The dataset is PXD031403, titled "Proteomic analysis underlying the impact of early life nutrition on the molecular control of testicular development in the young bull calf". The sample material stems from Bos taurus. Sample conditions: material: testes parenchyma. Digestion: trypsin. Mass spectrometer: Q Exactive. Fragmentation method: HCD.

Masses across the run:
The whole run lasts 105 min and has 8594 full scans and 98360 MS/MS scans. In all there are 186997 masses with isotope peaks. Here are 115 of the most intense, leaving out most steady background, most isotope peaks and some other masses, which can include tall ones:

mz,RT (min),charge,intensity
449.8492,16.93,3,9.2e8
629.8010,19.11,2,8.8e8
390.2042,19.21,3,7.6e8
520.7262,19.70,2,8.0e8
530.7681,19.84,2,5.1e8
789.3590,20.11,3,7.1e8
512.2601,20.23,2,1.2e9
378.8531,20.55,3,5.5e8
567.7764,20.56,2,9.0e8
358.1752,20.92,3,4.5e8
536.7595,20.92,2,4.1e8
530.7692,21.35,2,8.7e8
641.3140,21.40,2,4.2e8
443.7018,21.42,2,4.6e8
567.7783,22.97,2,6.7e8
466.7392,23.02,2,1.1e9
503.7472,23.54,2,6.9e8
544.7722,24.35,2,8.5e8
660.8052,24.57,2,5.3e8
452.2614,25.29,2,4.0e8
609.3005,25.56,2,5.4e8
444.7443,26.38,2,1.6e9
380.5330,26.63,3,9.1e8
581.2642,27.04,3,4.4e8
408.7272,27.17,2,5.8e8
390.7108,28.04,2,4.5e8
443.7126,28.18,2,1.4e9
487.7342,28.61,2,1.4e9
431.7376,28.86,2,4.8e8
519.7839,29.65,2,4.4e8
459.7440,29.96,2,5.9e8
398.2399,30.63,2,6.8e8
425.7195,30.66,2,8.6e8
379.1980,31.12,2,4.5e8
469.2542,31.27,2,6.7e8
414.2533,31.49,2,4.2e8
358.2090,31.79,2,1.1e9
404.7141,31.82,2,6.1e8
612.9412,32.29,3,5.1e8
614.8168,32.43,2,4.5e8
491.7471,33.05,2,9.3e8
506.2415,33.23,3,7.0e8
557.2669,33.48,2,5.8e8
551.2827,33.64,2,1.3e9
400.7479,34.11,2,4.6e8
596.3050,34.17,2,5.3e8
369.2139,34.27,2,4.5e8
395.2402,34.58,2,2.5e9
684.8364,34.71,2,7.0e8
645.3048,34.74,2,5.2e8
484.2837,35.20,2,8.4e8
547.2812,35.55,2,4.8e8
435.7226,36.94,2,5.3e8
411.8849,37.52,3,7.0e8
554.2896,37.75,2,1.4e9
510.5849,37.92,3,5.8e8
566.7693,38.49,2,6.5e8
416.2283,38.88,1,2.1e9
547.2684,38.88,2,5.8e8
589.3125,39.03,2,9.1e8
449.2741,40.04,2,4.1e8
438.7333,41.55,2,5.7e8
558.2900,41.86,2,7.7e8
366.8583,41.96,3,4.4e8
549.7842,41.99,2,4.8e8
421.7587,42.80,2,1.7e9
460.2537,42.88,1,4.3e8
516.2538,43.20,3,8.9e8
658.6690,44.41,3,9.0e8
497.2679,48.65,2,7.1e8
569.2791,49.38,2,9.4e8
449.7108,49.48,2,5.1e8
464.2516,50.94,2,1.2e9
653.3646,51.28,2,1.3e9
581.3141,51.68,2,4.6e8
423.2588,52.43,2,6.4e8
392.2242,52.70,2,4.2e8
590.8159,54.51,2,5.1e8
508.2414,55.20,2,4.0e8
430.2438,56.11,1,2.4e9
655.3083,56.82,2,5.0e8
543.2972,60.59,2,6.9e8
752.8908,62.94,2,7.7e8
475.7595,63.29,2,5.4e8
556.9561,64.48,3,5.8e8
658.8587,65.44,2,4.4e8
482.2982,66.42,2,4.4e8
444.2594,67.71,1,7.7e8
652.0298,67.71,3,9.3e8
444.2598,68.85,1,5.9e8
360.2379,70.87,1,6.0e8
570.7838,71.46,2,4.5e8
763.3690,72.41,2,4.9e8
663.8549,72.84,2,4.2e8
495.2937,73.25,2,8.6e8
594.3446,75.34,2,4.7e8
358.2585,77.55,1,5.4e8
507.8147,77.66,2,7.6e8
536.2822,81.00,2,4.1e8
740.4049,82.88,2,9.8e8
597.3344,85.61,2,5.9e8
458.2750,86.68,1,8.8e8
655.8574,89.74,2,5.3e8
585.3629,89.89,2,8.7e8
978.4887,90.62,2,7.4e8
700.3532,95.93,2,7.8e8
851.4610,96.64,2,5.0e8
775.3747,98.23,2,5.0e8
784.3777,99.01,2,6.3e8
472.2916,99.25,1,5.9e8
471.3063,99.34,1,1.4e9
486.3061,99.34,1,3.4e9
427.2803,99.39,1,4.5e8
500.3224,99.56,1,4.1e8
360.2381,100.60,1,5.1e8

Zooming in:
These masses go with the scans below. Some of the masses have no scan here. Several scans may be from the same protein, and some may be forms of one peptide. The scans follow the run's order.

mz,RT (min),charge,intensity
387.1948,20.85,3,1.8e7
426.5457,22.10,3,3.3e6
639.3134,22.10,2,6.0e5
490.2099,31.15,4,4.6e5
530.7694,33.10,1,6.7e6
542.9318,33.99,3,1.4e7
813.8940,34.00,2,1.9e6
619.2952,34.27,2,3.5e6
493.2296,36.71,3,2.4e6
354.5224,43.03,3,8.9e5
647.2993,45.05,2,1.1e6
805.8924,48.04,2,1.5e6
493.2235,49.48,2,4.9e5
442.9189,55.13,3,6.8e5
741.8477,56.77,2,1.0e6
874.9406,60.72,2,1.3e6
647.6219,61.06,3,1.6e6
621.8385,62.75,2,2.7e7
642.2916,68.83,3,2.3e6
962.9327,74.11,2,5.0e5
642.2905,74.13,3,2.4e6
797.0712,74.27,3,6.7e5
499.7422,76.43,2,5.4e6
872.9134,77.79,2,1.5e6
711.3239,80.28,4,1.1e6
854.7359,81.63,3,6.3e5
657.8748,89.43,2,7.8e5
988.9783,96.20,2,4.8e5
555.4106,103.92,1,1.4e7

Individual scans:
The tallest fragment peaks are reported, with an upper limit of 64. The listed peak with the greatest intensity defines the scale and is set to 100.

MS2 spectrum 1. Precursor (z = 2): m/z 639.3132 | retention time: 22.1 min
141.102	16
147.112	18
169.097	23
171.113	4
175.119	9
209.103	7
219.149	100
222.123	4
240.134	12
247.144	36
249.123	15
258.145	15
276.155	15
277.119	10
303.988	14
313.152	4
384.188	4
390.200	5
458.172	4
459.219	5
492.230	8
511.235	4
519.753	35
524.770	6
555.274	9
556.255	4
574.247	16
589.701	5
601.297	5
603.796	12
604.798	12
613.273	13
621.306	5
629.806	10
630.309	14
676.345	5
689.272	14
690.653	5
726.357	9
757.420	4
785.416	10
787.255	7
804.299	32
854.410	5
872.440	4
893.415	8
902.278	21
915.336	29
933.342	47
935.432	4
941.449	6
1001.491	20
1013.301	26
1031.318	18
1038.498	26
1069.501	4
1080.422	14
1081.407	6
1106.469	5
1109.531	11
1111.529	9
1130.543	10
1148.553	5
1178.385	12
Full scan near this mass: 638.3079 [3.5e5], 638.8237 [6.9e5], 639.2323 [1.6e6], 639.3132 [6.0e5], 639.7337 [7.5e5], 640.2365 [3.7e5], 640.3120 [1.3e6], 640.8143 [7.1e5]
Best candidate: APAPSQLGEHDR - 0.99
Source protein: Zona occludens protein 1 (TJP1, A0AAA9S4Y0)
Marked peaks:
519.753	y9²⁺
1038.498	y9
169.097	b2
141.102	a2
630.309	precursor-H2O²⁺
613.273	y5
240.134	b3
603.796	y11²⁺
1109.531	y10
175.119	y1
555.274	y10²⁺
726.357	y6
941.449	y8
854.410	y7
222.123	b3-H2O
313.152	PSQ internal
511.235	y9-NH3²⁺
384.188	APSQ internal
556.255	y4

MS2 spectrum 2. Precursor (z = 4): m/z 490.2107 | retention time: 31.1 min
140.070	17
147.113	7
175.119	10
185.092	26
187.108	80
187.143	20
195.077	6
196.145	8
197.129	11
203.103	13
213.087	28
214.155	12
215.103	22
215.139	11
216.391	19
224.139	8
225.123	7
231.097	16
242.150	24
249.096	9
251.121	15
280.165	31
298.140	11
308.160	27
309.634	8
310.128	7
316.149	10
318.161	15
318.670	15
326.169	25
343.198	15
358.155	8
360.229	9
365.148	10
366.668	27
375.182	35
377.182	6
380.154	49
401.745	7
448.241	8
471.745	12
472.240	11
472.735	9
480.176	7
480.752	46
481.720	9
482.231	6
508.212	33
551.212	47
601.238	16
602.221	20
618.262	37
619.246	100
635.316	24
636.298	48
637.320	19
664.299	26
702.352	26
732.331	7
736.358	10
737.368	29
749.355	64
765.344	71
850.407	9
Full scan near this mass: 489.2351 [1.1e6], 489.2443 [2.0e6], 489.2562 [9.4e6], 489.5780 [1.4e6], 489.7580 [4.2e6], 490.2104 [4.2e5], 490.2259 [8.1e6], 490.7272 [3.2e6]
Best candidate: ANHYDPEEDEEYYRK - 0.60
Source protein: Zona occludens protein 1 (TJP1, A0AAA9S4Y0), if the peptide is right
Marked peaks:
601.238	b5
147.113	y1

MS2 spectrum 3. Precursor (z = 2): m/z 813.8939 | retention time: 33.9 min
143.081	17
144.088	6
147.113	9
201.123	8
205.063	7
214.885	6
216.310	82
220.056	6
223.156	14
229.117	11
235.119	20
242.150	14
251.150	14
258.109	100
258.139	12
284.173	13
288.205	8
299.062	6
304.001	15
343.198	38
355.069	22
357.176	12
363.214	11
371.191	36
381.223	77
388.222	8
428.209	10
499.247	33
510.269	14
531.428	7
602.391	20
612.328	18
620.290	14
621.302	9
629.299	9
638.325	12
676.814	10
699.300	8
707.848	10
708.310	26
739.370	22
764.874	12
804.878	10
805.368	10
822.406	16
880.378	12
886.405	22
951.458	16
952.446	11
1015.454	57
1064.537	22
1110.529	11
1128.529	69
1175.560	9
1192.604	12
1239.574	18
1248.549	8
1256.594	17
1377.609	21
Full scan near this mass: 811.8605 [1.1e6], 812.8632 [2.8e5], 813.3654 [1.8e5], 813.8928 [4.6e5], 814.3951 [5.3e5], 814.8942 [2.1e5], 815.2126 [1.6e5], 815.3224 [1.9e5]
Best candidate: AADLQLEM[Oxidation]TQEPHK - 0.99
Source protein: Branched-chain-amino-acid aminotransferase, mitochondrial (BCAT2, Q5EA40)
Marked peaks:
258.109	b3
381.223	y3
1128.529	y9
1015.454	y8
343.198	a4
371.191	b4
499.247	b5
886.405	y7
739.370	y6
1064.537	y9-CH4SO
235.119	PH internal
1239.574	y10-NH3
612.328	b6
143.081	b2
1256.594	y10
822.406	y7-CH4SO
951.458	y8-CH4SO
242.150	LQ internal
510.269	y4
620.290	y10-NH3²⁺
284.173	y2
357.176	DLQ internal
638.325	y5
229.117	DL internal
1110.529	y9-H2O
363.214	y3-H2O
805.368	precursor-NH3²⁺
804.878	precursor-H2O²⁺
621.302	y5-NH3
147.113	y1
201.123	DL-CO internal

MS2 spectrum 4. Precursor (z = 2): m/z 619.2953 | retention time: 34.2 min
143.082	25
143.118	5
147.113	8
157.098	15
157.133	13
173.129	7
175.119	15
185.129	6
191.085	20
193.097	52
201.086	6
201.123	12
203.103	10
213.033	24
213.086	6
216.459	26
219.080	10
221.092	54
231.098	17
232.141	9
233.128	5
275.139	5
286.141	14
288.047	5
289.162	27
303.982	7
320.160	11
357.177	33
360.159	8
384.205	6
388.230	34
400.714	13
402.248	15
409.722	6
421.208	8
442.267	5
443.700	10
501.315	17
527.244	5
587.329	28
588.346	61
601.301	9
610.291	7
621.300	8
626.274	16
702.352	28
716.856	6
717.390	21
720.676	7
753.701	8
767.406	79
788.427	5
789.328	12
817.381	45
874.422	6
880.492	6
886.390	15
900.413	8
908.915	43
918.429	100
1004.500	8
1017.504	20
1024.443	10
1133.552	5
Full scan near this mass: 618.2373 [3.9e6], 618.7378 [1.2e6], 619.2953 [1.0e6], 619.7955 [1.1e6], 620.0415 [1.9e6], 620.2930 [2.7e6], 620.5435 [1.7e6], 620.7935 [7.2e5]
Best candidate: GYVTDDGQGLGR - 0.99
Source protein: Fragile X messenger ribonucleoprotein 1 (FMR1, A0A3Q1LTC7)
Marked peaks:
918.429	y9
221.092	b2
193.097	a2
817.381	y8
702.352	y7
587.329	y6
1017.504	y10
175.119	y1
402.248	y4
320.160	b3
232.141	y2
900.413	y9-H2O
421.208	b4
610.291	precursor-H2O²⁺

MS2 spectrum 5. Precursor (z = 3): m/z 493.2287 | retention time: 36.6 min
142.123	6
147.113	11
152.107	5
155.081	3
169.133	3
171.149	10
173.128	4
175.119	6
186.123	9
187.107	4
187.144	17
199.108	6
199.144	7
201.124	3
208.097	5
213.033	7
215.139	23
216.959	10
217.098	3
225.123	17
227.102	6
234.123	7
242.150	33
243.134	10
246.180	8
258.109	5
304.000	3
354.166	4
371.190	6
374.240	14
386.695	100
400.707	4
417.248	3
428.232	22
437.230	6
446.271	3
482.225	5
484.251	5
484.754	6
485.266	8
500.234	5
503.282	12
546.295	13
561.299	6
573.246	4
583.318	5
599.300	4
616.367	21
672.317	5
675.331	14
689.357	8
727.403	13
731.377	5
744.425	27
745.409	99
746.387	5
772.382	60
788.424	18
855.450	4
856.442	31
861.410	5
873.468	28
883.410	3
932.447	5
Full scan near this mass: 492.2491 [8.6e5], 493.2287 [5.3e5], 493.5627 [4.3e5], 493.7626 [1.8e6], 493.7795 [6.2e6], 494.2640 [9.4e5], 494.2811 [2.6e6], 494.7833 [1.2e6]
Best candidate: NVM[Oxidation]NAADYVEHAK - 0.90
Source protein: Syntaxin 2 (STX2, F1MNQ8)
Marked peaks:
147.113	y1
186.123	a2
746.387	y6
484.251	y4
861.410	y7
583.318	y5
932.447	y8
201.124	y2-NH3

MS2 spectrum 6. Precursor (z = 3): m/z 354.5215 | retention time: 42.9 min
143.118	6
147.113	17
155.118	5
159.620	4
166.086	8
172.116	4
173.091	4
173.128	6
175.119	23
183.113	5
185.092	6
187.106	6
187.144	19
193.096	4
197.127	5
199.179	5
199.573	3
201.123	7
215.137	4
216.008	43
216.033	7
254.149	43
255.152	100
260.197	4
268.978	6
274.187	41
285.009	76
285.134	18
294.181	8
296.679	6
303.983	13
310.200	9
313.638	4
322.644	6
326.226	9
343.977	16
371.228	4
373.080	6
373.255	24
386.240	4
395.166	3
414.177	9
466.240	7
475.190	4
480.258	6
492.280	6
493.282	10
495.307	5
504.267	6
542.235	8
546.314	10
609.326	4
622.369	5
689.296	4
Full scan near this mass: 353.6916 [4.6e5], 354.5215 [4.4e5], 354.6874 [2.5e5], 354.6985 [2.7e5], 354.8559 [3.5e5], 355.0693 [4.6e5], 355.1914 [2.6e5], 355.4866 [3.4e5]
Best candidate: FHEQFVVR - 0.99
Source protein: Fragile X messenger ribonucleoprotein 1 (FMR1, A0A3Q1LTC7)
Marked peaks:
274.187	y2
373.255	y3
175.119	y1
285.134	b2
414.177	b3
542.235	b4
689.296	b5

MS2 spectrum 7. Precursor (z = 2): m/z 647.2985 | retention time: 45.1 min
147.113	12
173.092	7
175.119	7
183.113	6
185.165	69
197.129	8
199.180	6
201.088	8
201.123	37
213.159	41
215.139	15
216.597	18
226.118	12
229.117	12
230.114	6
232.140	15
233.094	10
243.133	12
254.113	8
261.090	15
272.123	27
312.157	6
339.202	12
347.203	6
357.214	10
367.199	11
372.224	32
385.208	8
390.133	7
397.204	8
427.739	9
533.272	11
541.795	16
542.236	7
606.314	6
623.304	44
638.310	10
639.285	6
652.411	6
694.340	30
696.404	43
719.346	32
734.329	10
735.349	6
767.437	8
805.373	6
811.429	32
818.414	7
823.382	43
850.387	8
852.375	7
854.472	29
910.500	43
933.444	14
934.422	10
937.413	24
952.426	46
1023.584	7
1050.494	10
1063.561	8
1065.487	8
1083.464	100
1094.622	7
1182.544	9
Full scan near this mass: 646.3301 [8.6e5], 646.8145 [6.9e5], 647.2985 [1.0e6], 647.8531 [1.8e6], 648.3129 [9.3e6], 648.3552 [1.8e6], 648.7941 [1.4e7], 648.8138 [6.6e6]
Best candidate: AAAM[Oxidation]DVWADTAR - 0.90
Source protein: Protein transport protein sec16 (SEC16A, F1N6K7)
Marked peaks:
719.346	y6
933.444	y8
533.272	y5
175.119	y1
818.414	y7
347.203	y3
Probable second peptide in the scan: EAAIVDPVQPQK (2+), giving y1 147.113, b2 201.088, b3 272.123, y3 372.224, b4 385.208, y6 696.404, y7 811.429, y8 910.500, y9 1023.584, y10 1094.622

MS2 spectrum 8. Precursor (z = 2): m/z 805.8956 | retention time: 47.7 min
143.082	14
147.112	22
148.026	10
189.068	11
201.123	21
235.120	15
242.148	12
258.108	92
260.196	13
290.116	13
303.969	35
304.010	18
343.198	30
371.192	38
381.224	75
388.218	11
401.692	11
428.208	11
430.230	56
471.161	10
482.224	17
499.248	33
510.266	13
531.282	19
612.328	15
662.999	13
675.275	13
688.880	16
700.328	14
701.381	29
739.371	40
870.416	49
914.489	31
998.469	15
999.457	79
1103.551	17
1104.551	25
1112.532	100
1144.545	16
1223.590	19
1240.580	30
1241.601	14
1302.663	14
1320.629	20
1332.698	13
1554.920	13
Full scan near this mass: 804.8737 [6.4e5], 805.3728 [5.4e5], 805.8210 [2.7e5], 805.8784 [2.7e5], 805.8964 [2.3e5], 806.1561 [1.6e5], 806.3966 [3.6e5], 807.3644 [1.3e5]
Relative to scan 3, the neutral mass is about 16.00 Da lighter. Recurring here: that scan's b3, b4, b5, b6, y1, y3, y4 and y6. Moved by the same mass: that scan's y7 to 870.416, y8 to 999.457, y9 to 1112.532, y10 to 1240.580.
Best candidate: AADLQLEMTQEPHK - 0.99
Source protein: Branched-chain-amino-acid aminotransferase, mitochondrial (BCAT2, Q5EA40)
Marked peaks:
1112.532	y9
258.108	b3
999.457	y8
381.224	y3
870.416	y7
739.371	y6
371.192	b4
499.248	b5
1240.580	y10
343.198	a4
147.112	y1
482.224	b5-NH3
612.328	b6
235.120	PH internal
143.082	b2
510.266	y4
242.148	LQ internal

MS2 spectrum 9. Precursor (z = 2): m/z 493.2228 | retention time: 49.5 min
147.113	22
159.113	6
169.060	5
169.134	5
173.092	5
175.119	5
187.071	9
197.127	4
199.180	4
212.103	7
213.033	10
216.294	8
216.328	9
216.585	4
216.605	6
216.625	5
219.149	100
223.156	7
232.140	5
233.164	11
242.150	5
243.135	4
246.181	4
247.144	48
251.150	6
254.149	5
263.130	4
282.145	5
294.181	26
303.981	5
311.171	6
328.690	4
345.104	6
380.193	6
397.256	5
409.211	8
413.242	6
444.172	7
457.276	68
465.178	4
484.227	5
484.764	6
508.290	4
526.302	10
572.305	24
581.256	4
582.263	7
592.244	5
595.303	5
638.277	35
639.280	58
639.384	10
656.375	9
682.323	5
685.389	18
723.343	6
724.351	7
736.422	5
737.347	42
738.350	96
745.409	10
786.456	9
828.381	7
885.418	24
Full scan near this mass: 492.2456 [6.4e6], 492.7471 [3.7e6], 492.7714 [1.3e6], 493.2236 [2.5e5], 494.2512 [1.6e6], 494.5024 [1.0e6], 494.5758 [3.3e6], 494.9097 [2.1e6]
Best candidate: SSESWFSR - 0.90
Source protein: Protein transport protein sec16 (SEC16A, F1N6K7)
Marked peaks:
409.211	y3
595.303	y4
175.119	y1
682.323	y5
Probable second peptide in the scan: EGLLDPNVK (2+), giving y1 147.113, b2 187.071, y2 246.181, b4 413.242, y4 457.276, y5 572.305, y6 685.389

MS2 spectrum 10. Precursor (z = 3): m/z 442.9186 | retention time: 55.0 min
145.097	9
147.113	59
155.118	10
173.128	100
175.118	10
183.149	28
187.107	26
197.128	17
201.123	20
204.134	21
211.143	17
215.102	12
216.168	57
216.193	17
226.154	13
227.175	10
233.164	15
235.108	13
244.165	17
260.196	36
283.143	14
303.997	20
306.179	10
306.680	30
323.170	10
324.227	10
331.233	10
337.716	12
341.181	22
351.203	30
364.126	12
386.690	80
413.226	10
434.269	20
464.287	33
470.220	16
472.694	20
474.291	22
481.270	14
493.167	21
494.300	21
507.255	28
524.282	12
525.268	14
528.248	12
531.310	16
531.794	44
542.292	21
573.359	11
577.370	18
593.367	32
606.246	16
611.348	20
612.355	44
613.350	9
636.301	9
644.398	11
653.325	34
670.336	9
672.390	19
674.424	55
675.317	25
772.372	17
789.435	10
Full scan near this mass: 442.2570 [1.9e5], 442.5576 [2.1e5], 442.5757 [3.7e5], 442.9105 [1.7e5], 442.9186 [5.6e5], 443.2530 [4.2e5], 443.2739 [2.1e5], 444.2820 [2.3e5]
Best candidate: KPDPSQPLLFGK - 0.99
Source protein: Branched-chain-amino-acid aminotransferase, mitochondrial (BCAT2, Q5EA40)
Marked peaks:
147.113	y1
674.424	y6
653.325	b6
464.287	y4
351.203	y3
507.255	b5-H2O
187.107	y2-NH3
341.181	b3
204.134	y2
542.292	y10-H2O²⁺
577.370	y5
525.268	b5
226.154	b2
337.716	y6²⁺
323.170	b3-H2O
324.227	PLL internal
636.301	b6-NH3

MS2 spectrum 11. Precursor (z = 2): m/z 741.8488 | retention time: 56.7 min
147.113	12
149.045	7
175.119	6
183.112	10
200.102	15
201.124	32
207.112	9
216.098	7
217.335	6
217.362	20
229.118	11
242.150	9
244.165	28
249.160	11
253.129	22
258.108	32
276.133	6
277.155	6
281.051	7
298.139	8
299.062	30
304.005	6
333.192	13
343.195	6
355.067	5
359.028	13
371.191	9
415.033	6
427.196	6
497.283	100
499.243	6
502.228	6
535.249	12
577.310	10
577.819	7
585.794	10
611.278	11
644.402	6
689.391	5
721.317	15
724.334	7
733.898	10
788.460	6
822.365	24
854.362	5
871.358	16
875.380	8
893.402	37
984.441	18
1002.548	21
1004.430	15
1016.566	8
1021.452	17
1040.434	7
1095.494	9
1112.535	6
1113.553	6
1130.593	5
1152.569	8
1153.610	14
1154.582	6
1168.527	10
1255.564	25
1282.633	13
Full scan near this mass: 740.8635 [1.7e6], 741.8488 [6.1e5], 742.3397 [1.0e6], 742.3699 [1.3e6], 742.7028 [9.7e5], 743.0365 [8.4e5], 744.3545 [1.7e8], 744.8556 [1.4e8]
Compared with scan 8, this peptide measures about 128.09 Da lighter. Shared peaks include scan 8's b3 and b4. Shifted by that mass: scan 8's y3 to 253.129 (y2 here), y6 to 611.278 (y5 here), y8 to 871.358 (y7 here), y9 to 984.441 (y8 here).
Best candidate: AADLQLEMTQEPH - 0.90
Source protein: Branched-chain-amino-acid aminotransferase, mitochondrial (BCAT2, Q5EA40)
Marked peaks:
258.108	b3
253.129	y2
984.441	y8
871.358	y7
611.278	y5
371.191	b4
343.195	a4

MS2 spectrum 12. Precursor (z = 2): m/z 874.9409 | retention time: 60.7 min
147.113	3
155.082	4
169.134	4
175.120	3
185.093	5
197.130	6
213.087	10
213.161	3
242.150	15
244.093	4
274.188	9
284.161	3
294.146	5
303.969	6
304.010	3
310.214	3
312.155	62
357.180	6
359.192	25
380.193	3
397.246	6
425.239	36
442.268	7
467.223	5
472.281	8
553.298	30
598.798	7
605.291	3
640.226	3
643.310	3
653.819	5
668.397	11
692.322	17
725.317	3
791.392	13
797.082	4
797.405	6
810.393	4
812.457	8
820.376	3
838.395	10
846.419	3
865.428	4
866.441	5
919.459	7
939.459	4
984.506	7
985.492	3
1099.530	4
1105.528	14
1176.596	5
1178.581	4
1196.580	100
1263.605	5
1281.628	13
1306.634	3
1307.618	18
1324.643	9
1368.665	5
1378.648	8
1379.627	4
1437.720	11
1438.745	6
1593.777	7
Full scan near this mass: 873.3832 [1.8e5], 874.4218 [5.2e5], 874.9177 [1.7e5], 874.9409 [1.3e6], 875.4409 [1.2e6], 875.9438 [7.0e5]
Best candidate: DPVLQPDGDGSPVLPDK - 0.99
Source protein: ADP-ribosylation factor-like protein 6-interacting protein 6 (ARL6IP6, Q3MHM8)
Marked peaks:
1196.580	y12
312.155	b3
425.239	b4
553.298	b5
359.192	y3
1307.618	y13-NH3
242.150	LQ internal
1437.720	y14
668.397	y6
213.087	b2
1324.643	y13
812.457	y8
472.281	y4
984.506	y10
598.798	y12²⁺
197.130	PV internal
397.246	a4
653.819	y13-H2O²⁺
294.146	b3-H2O
185.093	a2
1099.530	y11
169.134	PV-CO internal
1178.581	y12-H2O
310.214	PVL internal
284.161	a3
147.113	y1
213.161	VL internal
1306.634	y13-H2O

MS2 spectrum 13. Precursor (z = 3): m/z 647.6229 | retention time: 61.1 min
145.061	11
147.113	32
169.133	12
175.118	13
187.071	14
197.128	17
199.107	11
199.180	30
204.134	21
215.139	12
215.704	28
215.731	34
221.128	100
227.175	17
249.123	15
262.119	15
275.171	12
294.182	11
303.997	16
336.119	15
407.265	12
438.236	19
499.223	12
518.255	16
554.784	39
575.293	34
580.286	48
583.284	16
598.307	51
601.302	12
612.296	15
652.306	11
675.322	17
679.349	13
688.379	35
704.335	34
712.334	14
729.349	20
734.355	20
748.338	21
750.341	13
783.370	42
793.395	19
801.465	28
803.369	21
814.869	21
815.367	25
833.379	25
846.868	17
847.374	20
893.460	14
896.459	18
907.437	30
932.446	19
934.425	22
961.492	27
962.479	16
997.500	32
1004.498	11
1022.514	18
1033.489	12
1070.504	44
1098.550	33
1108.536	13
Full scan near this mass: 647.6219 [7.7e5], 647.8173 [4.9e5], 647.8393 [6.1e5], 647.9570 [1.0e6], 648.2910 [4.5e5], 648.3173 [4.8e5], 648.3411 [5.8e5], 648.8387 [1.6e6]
Best candidate: TFTDHM[Oxidation]LM[Oxidation]VEWNQEK - 0.90
Source protein: Branched-chain-amino-acid aminotransferase, mitochondrial (BCAT2, Q5EA40)
Marked peaks:
221.128	a2
704.335	y5
147.113	y1
815.367	y6-H2O
833.379	y6
814.869	y13-CH4SO²⁺
847.374	y13²⁺ M+1
932.446	y7
846.868	y13²⁺
518.255	y4
249.123	b2
Probable second peptide in the scan: VPTTLAEYC[Carbamidomethyl]IK (2+), giving b2 197.128, y5 712.334, y6 783.370, y7 896.459, y8 997.500, y9 1098.550

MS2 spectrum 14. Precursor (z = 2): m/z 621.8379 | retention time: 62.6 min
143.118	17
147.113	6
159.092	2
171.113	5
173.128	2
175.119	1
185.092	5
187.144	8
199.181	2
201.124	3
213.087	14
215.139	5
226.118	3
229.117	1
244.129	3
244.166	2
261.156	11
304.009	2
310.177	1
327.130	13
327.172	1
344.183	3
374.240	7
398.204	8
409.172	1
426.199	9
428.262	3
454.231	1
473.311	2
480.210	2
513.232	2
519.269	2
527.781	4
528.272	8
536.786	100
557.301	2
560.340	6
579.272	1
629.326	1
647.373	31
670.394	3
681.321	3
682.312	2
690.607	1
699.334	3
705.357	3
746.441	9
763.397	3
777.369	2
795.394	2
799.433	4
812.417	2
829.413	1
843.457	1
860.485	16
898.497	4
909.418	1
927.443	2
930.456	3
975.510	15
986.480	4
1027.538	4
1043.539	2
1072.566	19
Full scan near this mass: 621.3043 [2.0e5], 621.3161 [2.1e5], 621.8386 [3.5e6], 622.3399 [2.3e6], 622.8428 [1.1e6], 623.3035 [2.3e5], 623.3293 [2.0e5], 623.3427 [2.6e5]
Best candidate: GLPDNVSSVLNK - 0.99
Source protein: UTP--glucose-1-phosphate uridylyltransferase (UGP2, Q07130)
Marked peaks:
536.786	y10²⁺
647.373	y6
1072.566	y10
143.118	a2
860.485	y8
975.510	y9
213.087	PD internal
327.130	PDN internal
261.156	y2
746.441	y7
426.199	PDNV internal
528.272	y10-NH3²⁺
374.240	y3
560.340	y5
147.113	y1
171.113	b2
185.092	PD-CO internal
527.781	y10-H2O²⁺
244.129	y2-NH3
473.311	y4
513.232	PDNVS internal
480.210	b5-NH3
579.272	b6-NH3
843.457	y8-NH3
Probable second peptide in the scan: TLEVEIEPGVR (2+), giving y1 175.119, b2 215.139, b3 344.183, y4 428.262, y5 557.301, y7 799.433, y8 898.497, y9 1027.538

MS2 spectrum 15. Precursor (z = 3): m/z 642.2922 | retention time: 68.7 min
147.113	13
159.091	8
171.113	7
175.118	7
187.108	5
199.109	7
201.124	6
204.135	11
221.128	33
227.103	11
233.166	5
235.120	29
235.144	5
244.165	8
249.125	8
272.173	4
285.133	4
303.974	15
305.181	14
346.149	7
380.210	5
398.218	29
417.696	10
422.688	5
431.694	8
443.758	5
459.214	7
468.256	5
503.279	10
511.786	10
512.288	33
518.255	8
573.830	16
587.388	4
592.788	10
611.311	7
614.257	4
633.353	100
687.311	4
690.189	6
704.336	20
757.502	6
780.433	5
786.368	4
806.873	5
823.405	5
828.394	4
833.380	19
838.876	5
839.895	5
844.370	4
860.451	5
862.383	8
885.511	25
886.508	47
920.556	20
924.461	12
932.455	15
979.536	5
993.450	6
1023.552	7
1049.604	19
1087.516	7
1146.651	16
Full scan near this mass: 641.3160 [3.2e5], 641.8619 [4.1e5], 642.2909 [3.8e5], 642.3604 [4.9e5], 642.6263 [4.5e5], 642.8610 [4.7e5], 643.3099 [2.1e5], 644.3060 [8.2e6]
Against scan 13, the neutral mass is about 15.99 Da lighter. The peaks in common include scan 13's b2, y1, y4, y5, y6 and y7. Moved by the same mass, divided by the ion's charge: that scan's y13²⁺ to 838.876.
Best candidate: TFTDHM[Oxidation]LMVEWNQEK - 0.98
Source protein: Branched-chain-amino-acid aminotransferase, mitochondrial (BCAT2, Q5EA40)
Marked peaks:
221.128	a2
704.336	y5
833.380	y6
932.455	y7
147.113	y1
862.383	b7
518.255	y4
431.694	b7²⁺
249.125	b2
159.091	imm(W)
838.876	y13²⁺
806.873	y13-CH4SO²⁺
422.688	b7-H2O²⁺
687.311	y5-NH3
844.370	b7-H2O
Probable second peptide in the scan: HPEYAVSVLLR (2+), giving y1 175.118, b2 235.120, y5 587.388, y8 920.556, y9 1049.604, y10 1146.651

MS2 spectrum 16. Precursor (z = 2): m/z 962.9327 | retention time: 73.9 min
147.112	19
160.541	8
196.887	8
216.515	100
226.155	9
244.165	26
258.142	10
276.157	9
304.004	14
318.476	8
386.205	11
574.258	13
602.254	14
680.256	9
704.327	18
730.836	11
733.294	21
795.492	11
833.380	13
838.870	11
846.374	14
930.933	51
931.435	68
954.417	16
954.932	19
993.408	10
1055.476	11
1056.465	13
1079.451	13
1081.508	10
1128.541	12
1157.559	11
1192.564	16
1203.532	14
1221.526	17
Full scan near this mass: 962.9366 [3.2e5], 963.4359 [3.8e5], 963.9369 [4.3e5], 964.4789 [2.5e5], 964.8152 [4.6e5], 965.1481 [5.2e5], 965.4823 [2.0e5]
Same neutral mass as scan 15, in a different charge state, but 5 min later. A modification may sit on another residue here, which would move the fragments between the two sites. Shared peaks include that scan's y1, y5, y6 and y13²⁺.
Best candidate: TFTDHMLM[Oxidation]VEWNQEK - 0.99
Source protein: Branched-chain-amino-acid aminotransferase, mitochondrial (BCAT2, Q5EA40)
Marked peaks:
931.435	precursor-CH4SO²⁺ M+1
930.933	precursor-CH4SO²⁺
733.294	b6
147.112	y1
704.327	y5
1221.526	b10
1192.564	y9
954.417	precursor-NH3²⁺
602.254	b5
1203.532	b10-H2O
846.374	b7
833.380	y6
574.258	a5
838.870	y13²⁺
730.836	y11²⁺
386.205	y3-H2O
258.142	y2-H2O
993.408	b8
276.157	y2

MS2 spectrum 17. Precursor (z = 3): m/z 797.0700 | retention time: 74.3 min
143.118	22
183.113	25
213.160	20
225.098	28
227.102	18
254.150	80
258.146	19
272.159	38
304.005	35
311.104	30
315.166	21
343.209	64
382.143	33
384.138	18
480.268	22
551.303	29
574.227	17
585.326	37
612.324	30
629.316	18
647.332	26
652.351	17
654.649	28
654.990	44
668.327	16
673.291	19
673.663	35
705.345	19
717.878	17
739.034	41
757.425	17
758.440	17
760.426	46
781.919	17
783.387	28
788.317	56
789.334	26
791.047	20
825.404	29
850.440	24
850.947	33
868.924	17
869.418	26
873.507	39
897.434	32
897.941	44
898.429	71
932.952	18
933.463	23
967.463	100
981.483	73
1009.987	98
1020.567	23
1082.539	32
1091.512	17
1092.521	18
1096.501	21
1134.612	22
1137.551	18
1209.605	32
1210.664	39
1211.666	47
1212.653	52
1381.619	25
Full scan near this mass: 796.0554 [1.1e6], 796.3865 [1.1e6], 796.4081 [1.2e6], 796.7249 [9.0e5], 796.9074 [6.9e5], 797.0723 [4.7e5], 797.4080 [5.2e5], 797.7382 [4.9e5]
Best candidate: LSAVGPAGSGGPNLEALDMTAHPAR - 0.99
Source protein: Protein transport protein sec16 (SEC16A, F1N6K7)
Marked peaks:
1009.987	y21²⁺
254.150	b3-H2O
981.483	y20²⁺
898.429	y8
343.209	y3
897.941	y18²⁺ M+1
272.159	b3
897.434	y18²⁺
1082.539	y10
825.404	y16²⁺
551.303	y5
783.387	y7
869.418	y17²⁺ M+1
183.113	b2-H2O
480.268	y4
315.166	SAVG internal
258.146	SAV internal
932.952	y19²⁺
868.924	y17²⁺
652.351	y6

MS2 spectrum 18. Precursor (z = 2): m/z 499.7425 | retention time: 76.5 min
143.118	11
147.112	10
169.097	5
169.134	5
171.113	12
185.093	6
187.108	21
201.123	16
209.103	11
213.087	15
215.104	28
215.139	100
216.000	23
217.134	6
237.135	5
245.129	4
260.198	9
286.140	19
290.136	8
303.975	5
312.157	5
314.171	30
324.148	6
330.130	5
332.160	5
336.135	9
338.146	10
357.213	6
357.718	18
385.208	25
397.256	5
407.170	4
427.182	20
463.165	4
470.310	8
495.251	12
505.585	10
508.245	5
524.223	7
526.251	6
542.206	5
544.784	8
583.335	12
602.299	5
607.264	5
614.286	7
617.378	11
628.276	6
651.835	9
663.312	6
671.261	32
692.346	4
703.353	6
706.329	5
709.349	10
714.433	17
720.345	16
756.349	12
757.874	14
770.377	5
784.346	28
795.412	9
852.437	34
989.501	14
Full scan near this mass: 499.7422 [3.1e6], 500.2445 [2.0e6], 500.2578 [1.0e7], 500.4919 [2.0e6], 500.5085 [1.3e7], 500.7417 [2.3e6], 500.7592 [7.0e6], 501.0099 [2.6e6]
Best candidate: AHEWM[Oxidation]LPV - 0.99
Source protein: Branched-chain-amino-acid aminotransferase, mitochondrial (BCAT2, Q5EA40)
Marked peaks:
215.139	y2
671.261	b5
784.346	b6
720.345	b6-CH4SO
756.349	a6
209.103	b2
338.146	b3
336.135	b5²⁺
524.223	b4
607.264	b5-CH4SO
463.165	EWM[Oxidation] internal
Probable second peptide in the scan: VDVAVPDVDVHGPDWHLK (4+), giving y1 147.112, b2 215.104, y2 260.198, b3 314.171, b4 385.208, y3 397.256, y4 583.335, y6 795.412, y7 852.437, y8 989.501

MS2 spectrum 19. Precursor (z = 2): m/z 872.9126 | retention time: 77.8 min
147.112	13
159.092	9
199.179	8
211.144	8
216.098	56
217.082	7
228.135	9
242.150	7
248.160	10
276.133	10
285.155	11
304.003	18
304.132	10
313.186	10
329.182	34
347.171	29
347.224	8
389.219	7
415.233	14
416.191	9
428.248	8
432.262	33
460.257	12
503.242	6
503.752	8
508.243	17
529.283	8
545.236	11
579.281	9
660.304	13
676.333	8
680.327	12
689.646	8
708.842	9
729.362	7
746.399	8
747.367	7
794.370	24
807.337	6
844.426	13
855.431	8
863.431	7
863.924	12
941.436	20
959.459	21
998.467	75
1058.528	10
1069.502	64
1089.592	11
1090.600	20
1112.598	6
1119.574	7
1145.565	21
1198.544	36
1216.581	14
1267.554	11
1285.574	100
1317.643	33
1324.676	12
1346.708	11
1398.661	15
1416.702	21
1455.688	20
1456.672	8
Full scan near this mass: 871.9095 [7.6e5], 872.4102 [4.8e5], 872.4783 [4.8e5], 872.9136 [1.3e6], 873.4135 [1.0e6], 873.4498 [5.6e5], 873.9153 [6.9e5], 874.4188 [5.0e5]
Best candidate: unassigned

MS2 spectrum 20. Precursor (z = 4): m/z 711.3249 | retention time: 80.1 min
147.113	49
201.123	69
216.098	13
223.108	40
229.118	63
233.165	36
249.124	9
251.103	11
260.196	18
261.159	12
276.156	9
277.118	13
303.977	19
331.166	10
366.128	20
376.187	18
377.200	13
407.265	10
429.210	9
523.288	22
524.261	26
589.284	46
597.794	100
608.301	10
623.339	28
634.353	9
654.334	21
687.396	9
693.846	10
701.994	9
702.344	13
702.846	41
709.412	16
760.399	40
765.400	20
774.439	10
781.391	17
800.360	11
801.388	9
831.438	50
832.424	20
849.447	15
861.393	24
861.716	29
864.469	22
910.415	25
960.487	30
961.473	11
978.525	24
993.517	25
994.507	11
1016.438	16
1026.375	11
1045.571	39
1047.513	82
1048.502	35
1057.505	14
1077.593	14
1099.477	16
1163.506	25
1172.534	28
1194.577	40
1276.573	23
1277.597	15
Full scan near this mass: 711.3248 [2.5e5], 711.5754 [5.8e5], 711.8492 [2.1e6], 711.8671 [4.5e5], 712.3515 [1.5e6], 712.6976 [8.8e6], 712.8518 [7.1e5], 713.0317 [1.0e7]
Best candidate: no confident match

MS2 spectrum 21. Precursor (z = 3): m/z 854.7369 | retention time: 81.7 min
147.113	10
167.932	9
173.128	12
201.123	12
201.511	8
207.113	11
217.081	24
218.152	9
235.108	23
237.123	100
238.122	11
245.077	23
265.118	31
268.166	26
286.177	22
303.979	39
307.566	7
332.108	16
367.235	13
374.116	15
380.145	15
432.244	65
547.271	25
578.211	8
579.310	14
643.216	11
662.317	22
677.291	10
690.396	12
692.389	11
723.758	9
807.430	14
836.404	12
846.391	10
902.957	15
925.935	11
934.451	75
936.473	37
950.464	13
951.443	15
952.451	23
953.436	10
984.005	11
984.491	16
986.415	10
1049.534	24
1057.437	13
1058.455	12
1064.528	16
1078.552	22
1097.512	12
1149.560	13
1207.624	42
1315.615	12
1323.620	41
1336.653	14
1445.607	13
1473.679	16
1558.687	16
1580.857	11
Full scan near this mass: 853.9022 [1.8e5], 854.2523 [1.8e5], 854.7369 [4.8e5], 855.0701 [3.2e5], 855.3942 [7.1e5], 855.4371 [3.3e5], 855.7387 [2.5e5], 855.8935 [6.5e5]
Best candidate: TYDTDVPLVLM[Oxidation]NSFNTDEDTKK - 0.90
Source protein: UTP--glucose-1-phosphate uridylyltransferase (UGP2, Q07130)
Marked peaks:
237.123	a2
934.451	y16²⁺
265.118	b2
332.108	DTD internal
1558.687	y13
380.145	b3
1149.560	y20²⁺
1445.607	y12
1097.512	y9
836.404	y7
984.005	y17²⁺
925.935	y16-NH3²⁺
677.291	b6-H2O
147.113	y1
578.211	b5-H2O
Probable second peptide in the scan: DEEEGTIEDLFPTSK (2+), giving b2 245.077, y4 432.244, y5 579.310, y7 807.430, y8 936.473, y11 1207.624

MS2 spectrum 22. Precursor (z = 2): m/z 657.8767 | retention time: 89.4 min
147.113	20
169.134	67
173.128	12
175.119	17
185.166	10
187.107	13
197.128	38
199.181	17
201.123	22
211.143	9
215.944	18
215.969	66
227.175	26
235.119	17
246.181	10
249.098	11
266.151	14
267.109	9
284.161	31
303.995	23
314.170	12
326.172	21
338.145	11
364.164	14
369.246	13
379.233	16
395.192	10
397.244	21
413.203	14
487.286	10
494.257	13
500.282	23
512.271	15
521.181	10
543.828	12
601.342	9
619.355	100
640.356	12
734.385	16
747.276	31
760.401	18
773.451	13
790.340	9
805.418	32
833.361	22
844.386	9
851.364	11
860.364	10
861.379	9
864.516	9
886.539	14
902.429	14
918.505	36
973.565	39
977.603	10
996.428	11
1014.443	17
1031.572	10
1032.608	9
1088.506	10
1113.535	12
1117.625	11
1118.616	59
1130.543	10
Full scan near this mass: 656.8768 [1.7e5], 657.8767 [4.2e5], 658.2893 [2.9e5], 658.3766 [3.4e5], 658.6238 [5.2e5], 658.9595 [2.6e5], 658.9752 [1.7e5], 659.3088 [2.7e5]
Best candidate: PVSLLADPSFIR - 0.99
Source protein: Branched-chain-amino-acid aminotransferase, mitochondrial (BCAT2, Q5EA40)
Marked peaks:
619.355	y5
169.134	a2
1118.616	y10
197.128	b2
918.505	y8
805.418	y7
284.161	b3
397.244	b4
175.119	y1
379.233	b4-H2O
734.385	y6
266.151	b3-H2O
369.246	a4
601.342	y5-H2O

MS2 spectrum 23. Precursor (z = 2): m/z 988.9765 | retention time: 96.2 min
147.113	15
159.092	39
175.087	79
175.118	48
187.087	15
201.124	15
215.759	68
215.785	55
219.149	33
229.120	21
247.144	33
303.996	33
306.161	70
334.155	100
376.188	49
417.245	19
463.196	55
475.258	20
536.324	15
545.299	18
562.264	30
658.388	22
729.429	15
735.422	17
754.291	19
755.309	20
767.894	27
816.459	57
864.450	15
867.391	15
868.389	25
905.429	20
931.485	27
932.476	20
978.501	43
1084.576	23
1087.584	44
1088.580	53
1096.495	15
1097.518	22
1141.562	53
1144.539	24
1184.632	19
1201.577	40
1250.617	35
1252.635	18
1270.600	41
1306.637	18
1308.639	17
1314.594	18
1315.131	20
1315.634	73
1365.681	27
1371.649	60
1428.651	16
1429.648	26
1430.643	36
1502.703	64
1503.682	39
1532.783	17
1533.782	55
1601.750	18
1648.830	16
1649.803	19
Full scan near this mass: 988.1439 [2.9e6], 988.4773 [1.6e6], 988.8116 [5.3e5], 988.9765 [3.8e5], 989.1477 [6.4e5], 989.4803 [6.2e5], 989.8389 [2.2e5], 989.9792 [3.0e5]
Best candidate: FVEVMTEYNEAQTLFR - 0.99
Source protein: Syntaxin 2 (STX2, F1MNQ8)
Marked peaks:
1502.703	y12
1371.649	y11
1141.562	y9
376.188	b3
175.118	y1
978.501	y8
1270.600	y10
247.144	b2
219.149	a2
475.258	b4
1601.750	y13
735.422	y6
864.450	y7
536.324	y4

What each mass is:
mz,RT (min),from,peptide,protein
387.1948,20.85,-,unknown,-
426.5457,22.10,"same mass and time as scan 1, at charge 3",APAPSQLGEHDR,TJP1
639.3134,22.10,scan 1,APAPSQLGEHDR,TJP1
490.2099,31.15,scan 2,ANHYDPEEDEEYYRK (uncertain),"TJP1, if the peptide is right"
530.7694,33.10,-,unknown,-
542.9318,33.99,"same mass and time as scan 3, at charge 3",AADLQLEM[Oxidation]TQEPHK,BCAT2
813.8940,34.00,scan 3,AADLQLEM[Oxidation]TQEPHK,BCAT2
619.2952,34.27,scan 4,GYVTDDGQGLGR,FMR1
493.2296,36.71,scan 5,NVM[Oxidation]NAADYVEHAK,STX2
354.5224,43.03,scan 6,FHEQFVVR,FMR1
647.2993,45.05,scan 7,AAAM[Oxidation]DVWADTAR,SEC16A
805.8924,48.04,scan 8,AADLQLEMTQEPHK,BCAT2
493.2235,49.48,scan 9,SSESWFSR,SEC16A
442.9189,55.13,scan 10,KPDPSQPLLFGK,BCAT2
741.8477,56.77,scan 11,AADLQLEMTQEPH,BCAT2
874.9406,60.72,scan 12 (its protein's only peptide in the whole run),DPVLQPDGDGSPVLPDK,ARL6IP6 (rests on one peptide)
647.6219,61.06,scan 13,TFTDHM[Oxidation]LM[Oxidation]VEWNQEK,BCAT2
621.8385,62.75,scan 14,GLPDNVSSVLNK,UGP2
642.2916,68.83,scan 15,TFTDHM[Oxidation]LMVEWNQEK,BCAT2
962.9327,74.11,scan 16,TFTDHMLM[Oxidation]VEWNQEK,BCAT2
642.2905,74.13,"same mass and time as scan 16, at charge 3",TFTDHMLM[Oxidation]VEWNQEK,BCAT2
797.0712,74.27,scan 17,LSAVGPAGSGGPNLEALDMTAHPAR,SEC16A
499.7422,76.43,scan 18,AHEWM[Oxidation]LPV,BCAT2
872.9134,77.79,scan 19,unknown,-
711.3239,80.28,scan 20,unknown,-
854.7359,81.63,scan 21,TYDTDVPLVLM[Oxidation]NSFNTDEDTKK,UGP2
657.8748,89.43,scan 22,PVSLLADPSFIR,BCAT2
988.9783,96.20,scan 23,FVEVMTEYNEAQTLFR,STX2
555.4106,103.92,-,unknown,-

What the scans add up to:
- Scans 3, 8, 10, 11, 13, 15, 16, 18 and 22: 6 peptides of Branched-chain-amino-acid aminotransferase, mitochondrial (BCAT2, Q5EA40). These scans cover residues 34-74, 209-220 and 386-393 of its 393 residues.
- Scans 4 and 6: 2 peptides of Fragile X messenger ribonucleoprotein 1 (FMR1, A0A3Q1LTC7). These scans cover residues 407-414 and 648-659 of its 820 residues.
- Scans 5 and 23: 2 peptides of Syntaxin 2 (STX2, F1MNQ8). These scans cover residues 126-141 and 235-247 of its 317 residues.
- Scans 7, 9 and 17: 3 peptides of Protein transport protein sec16 (SEC16A, F1N6K7). These scans cover residues 436-447, 496-520 and 2080-2087 of its 2328 residues.
- Scans 14 and 21: 2 peptides of UTP--glucose-1-phosphate uridylyltransferase (UGP2, Q07130). These scans cover residues 96-107 and 152-173 of its 508 residues.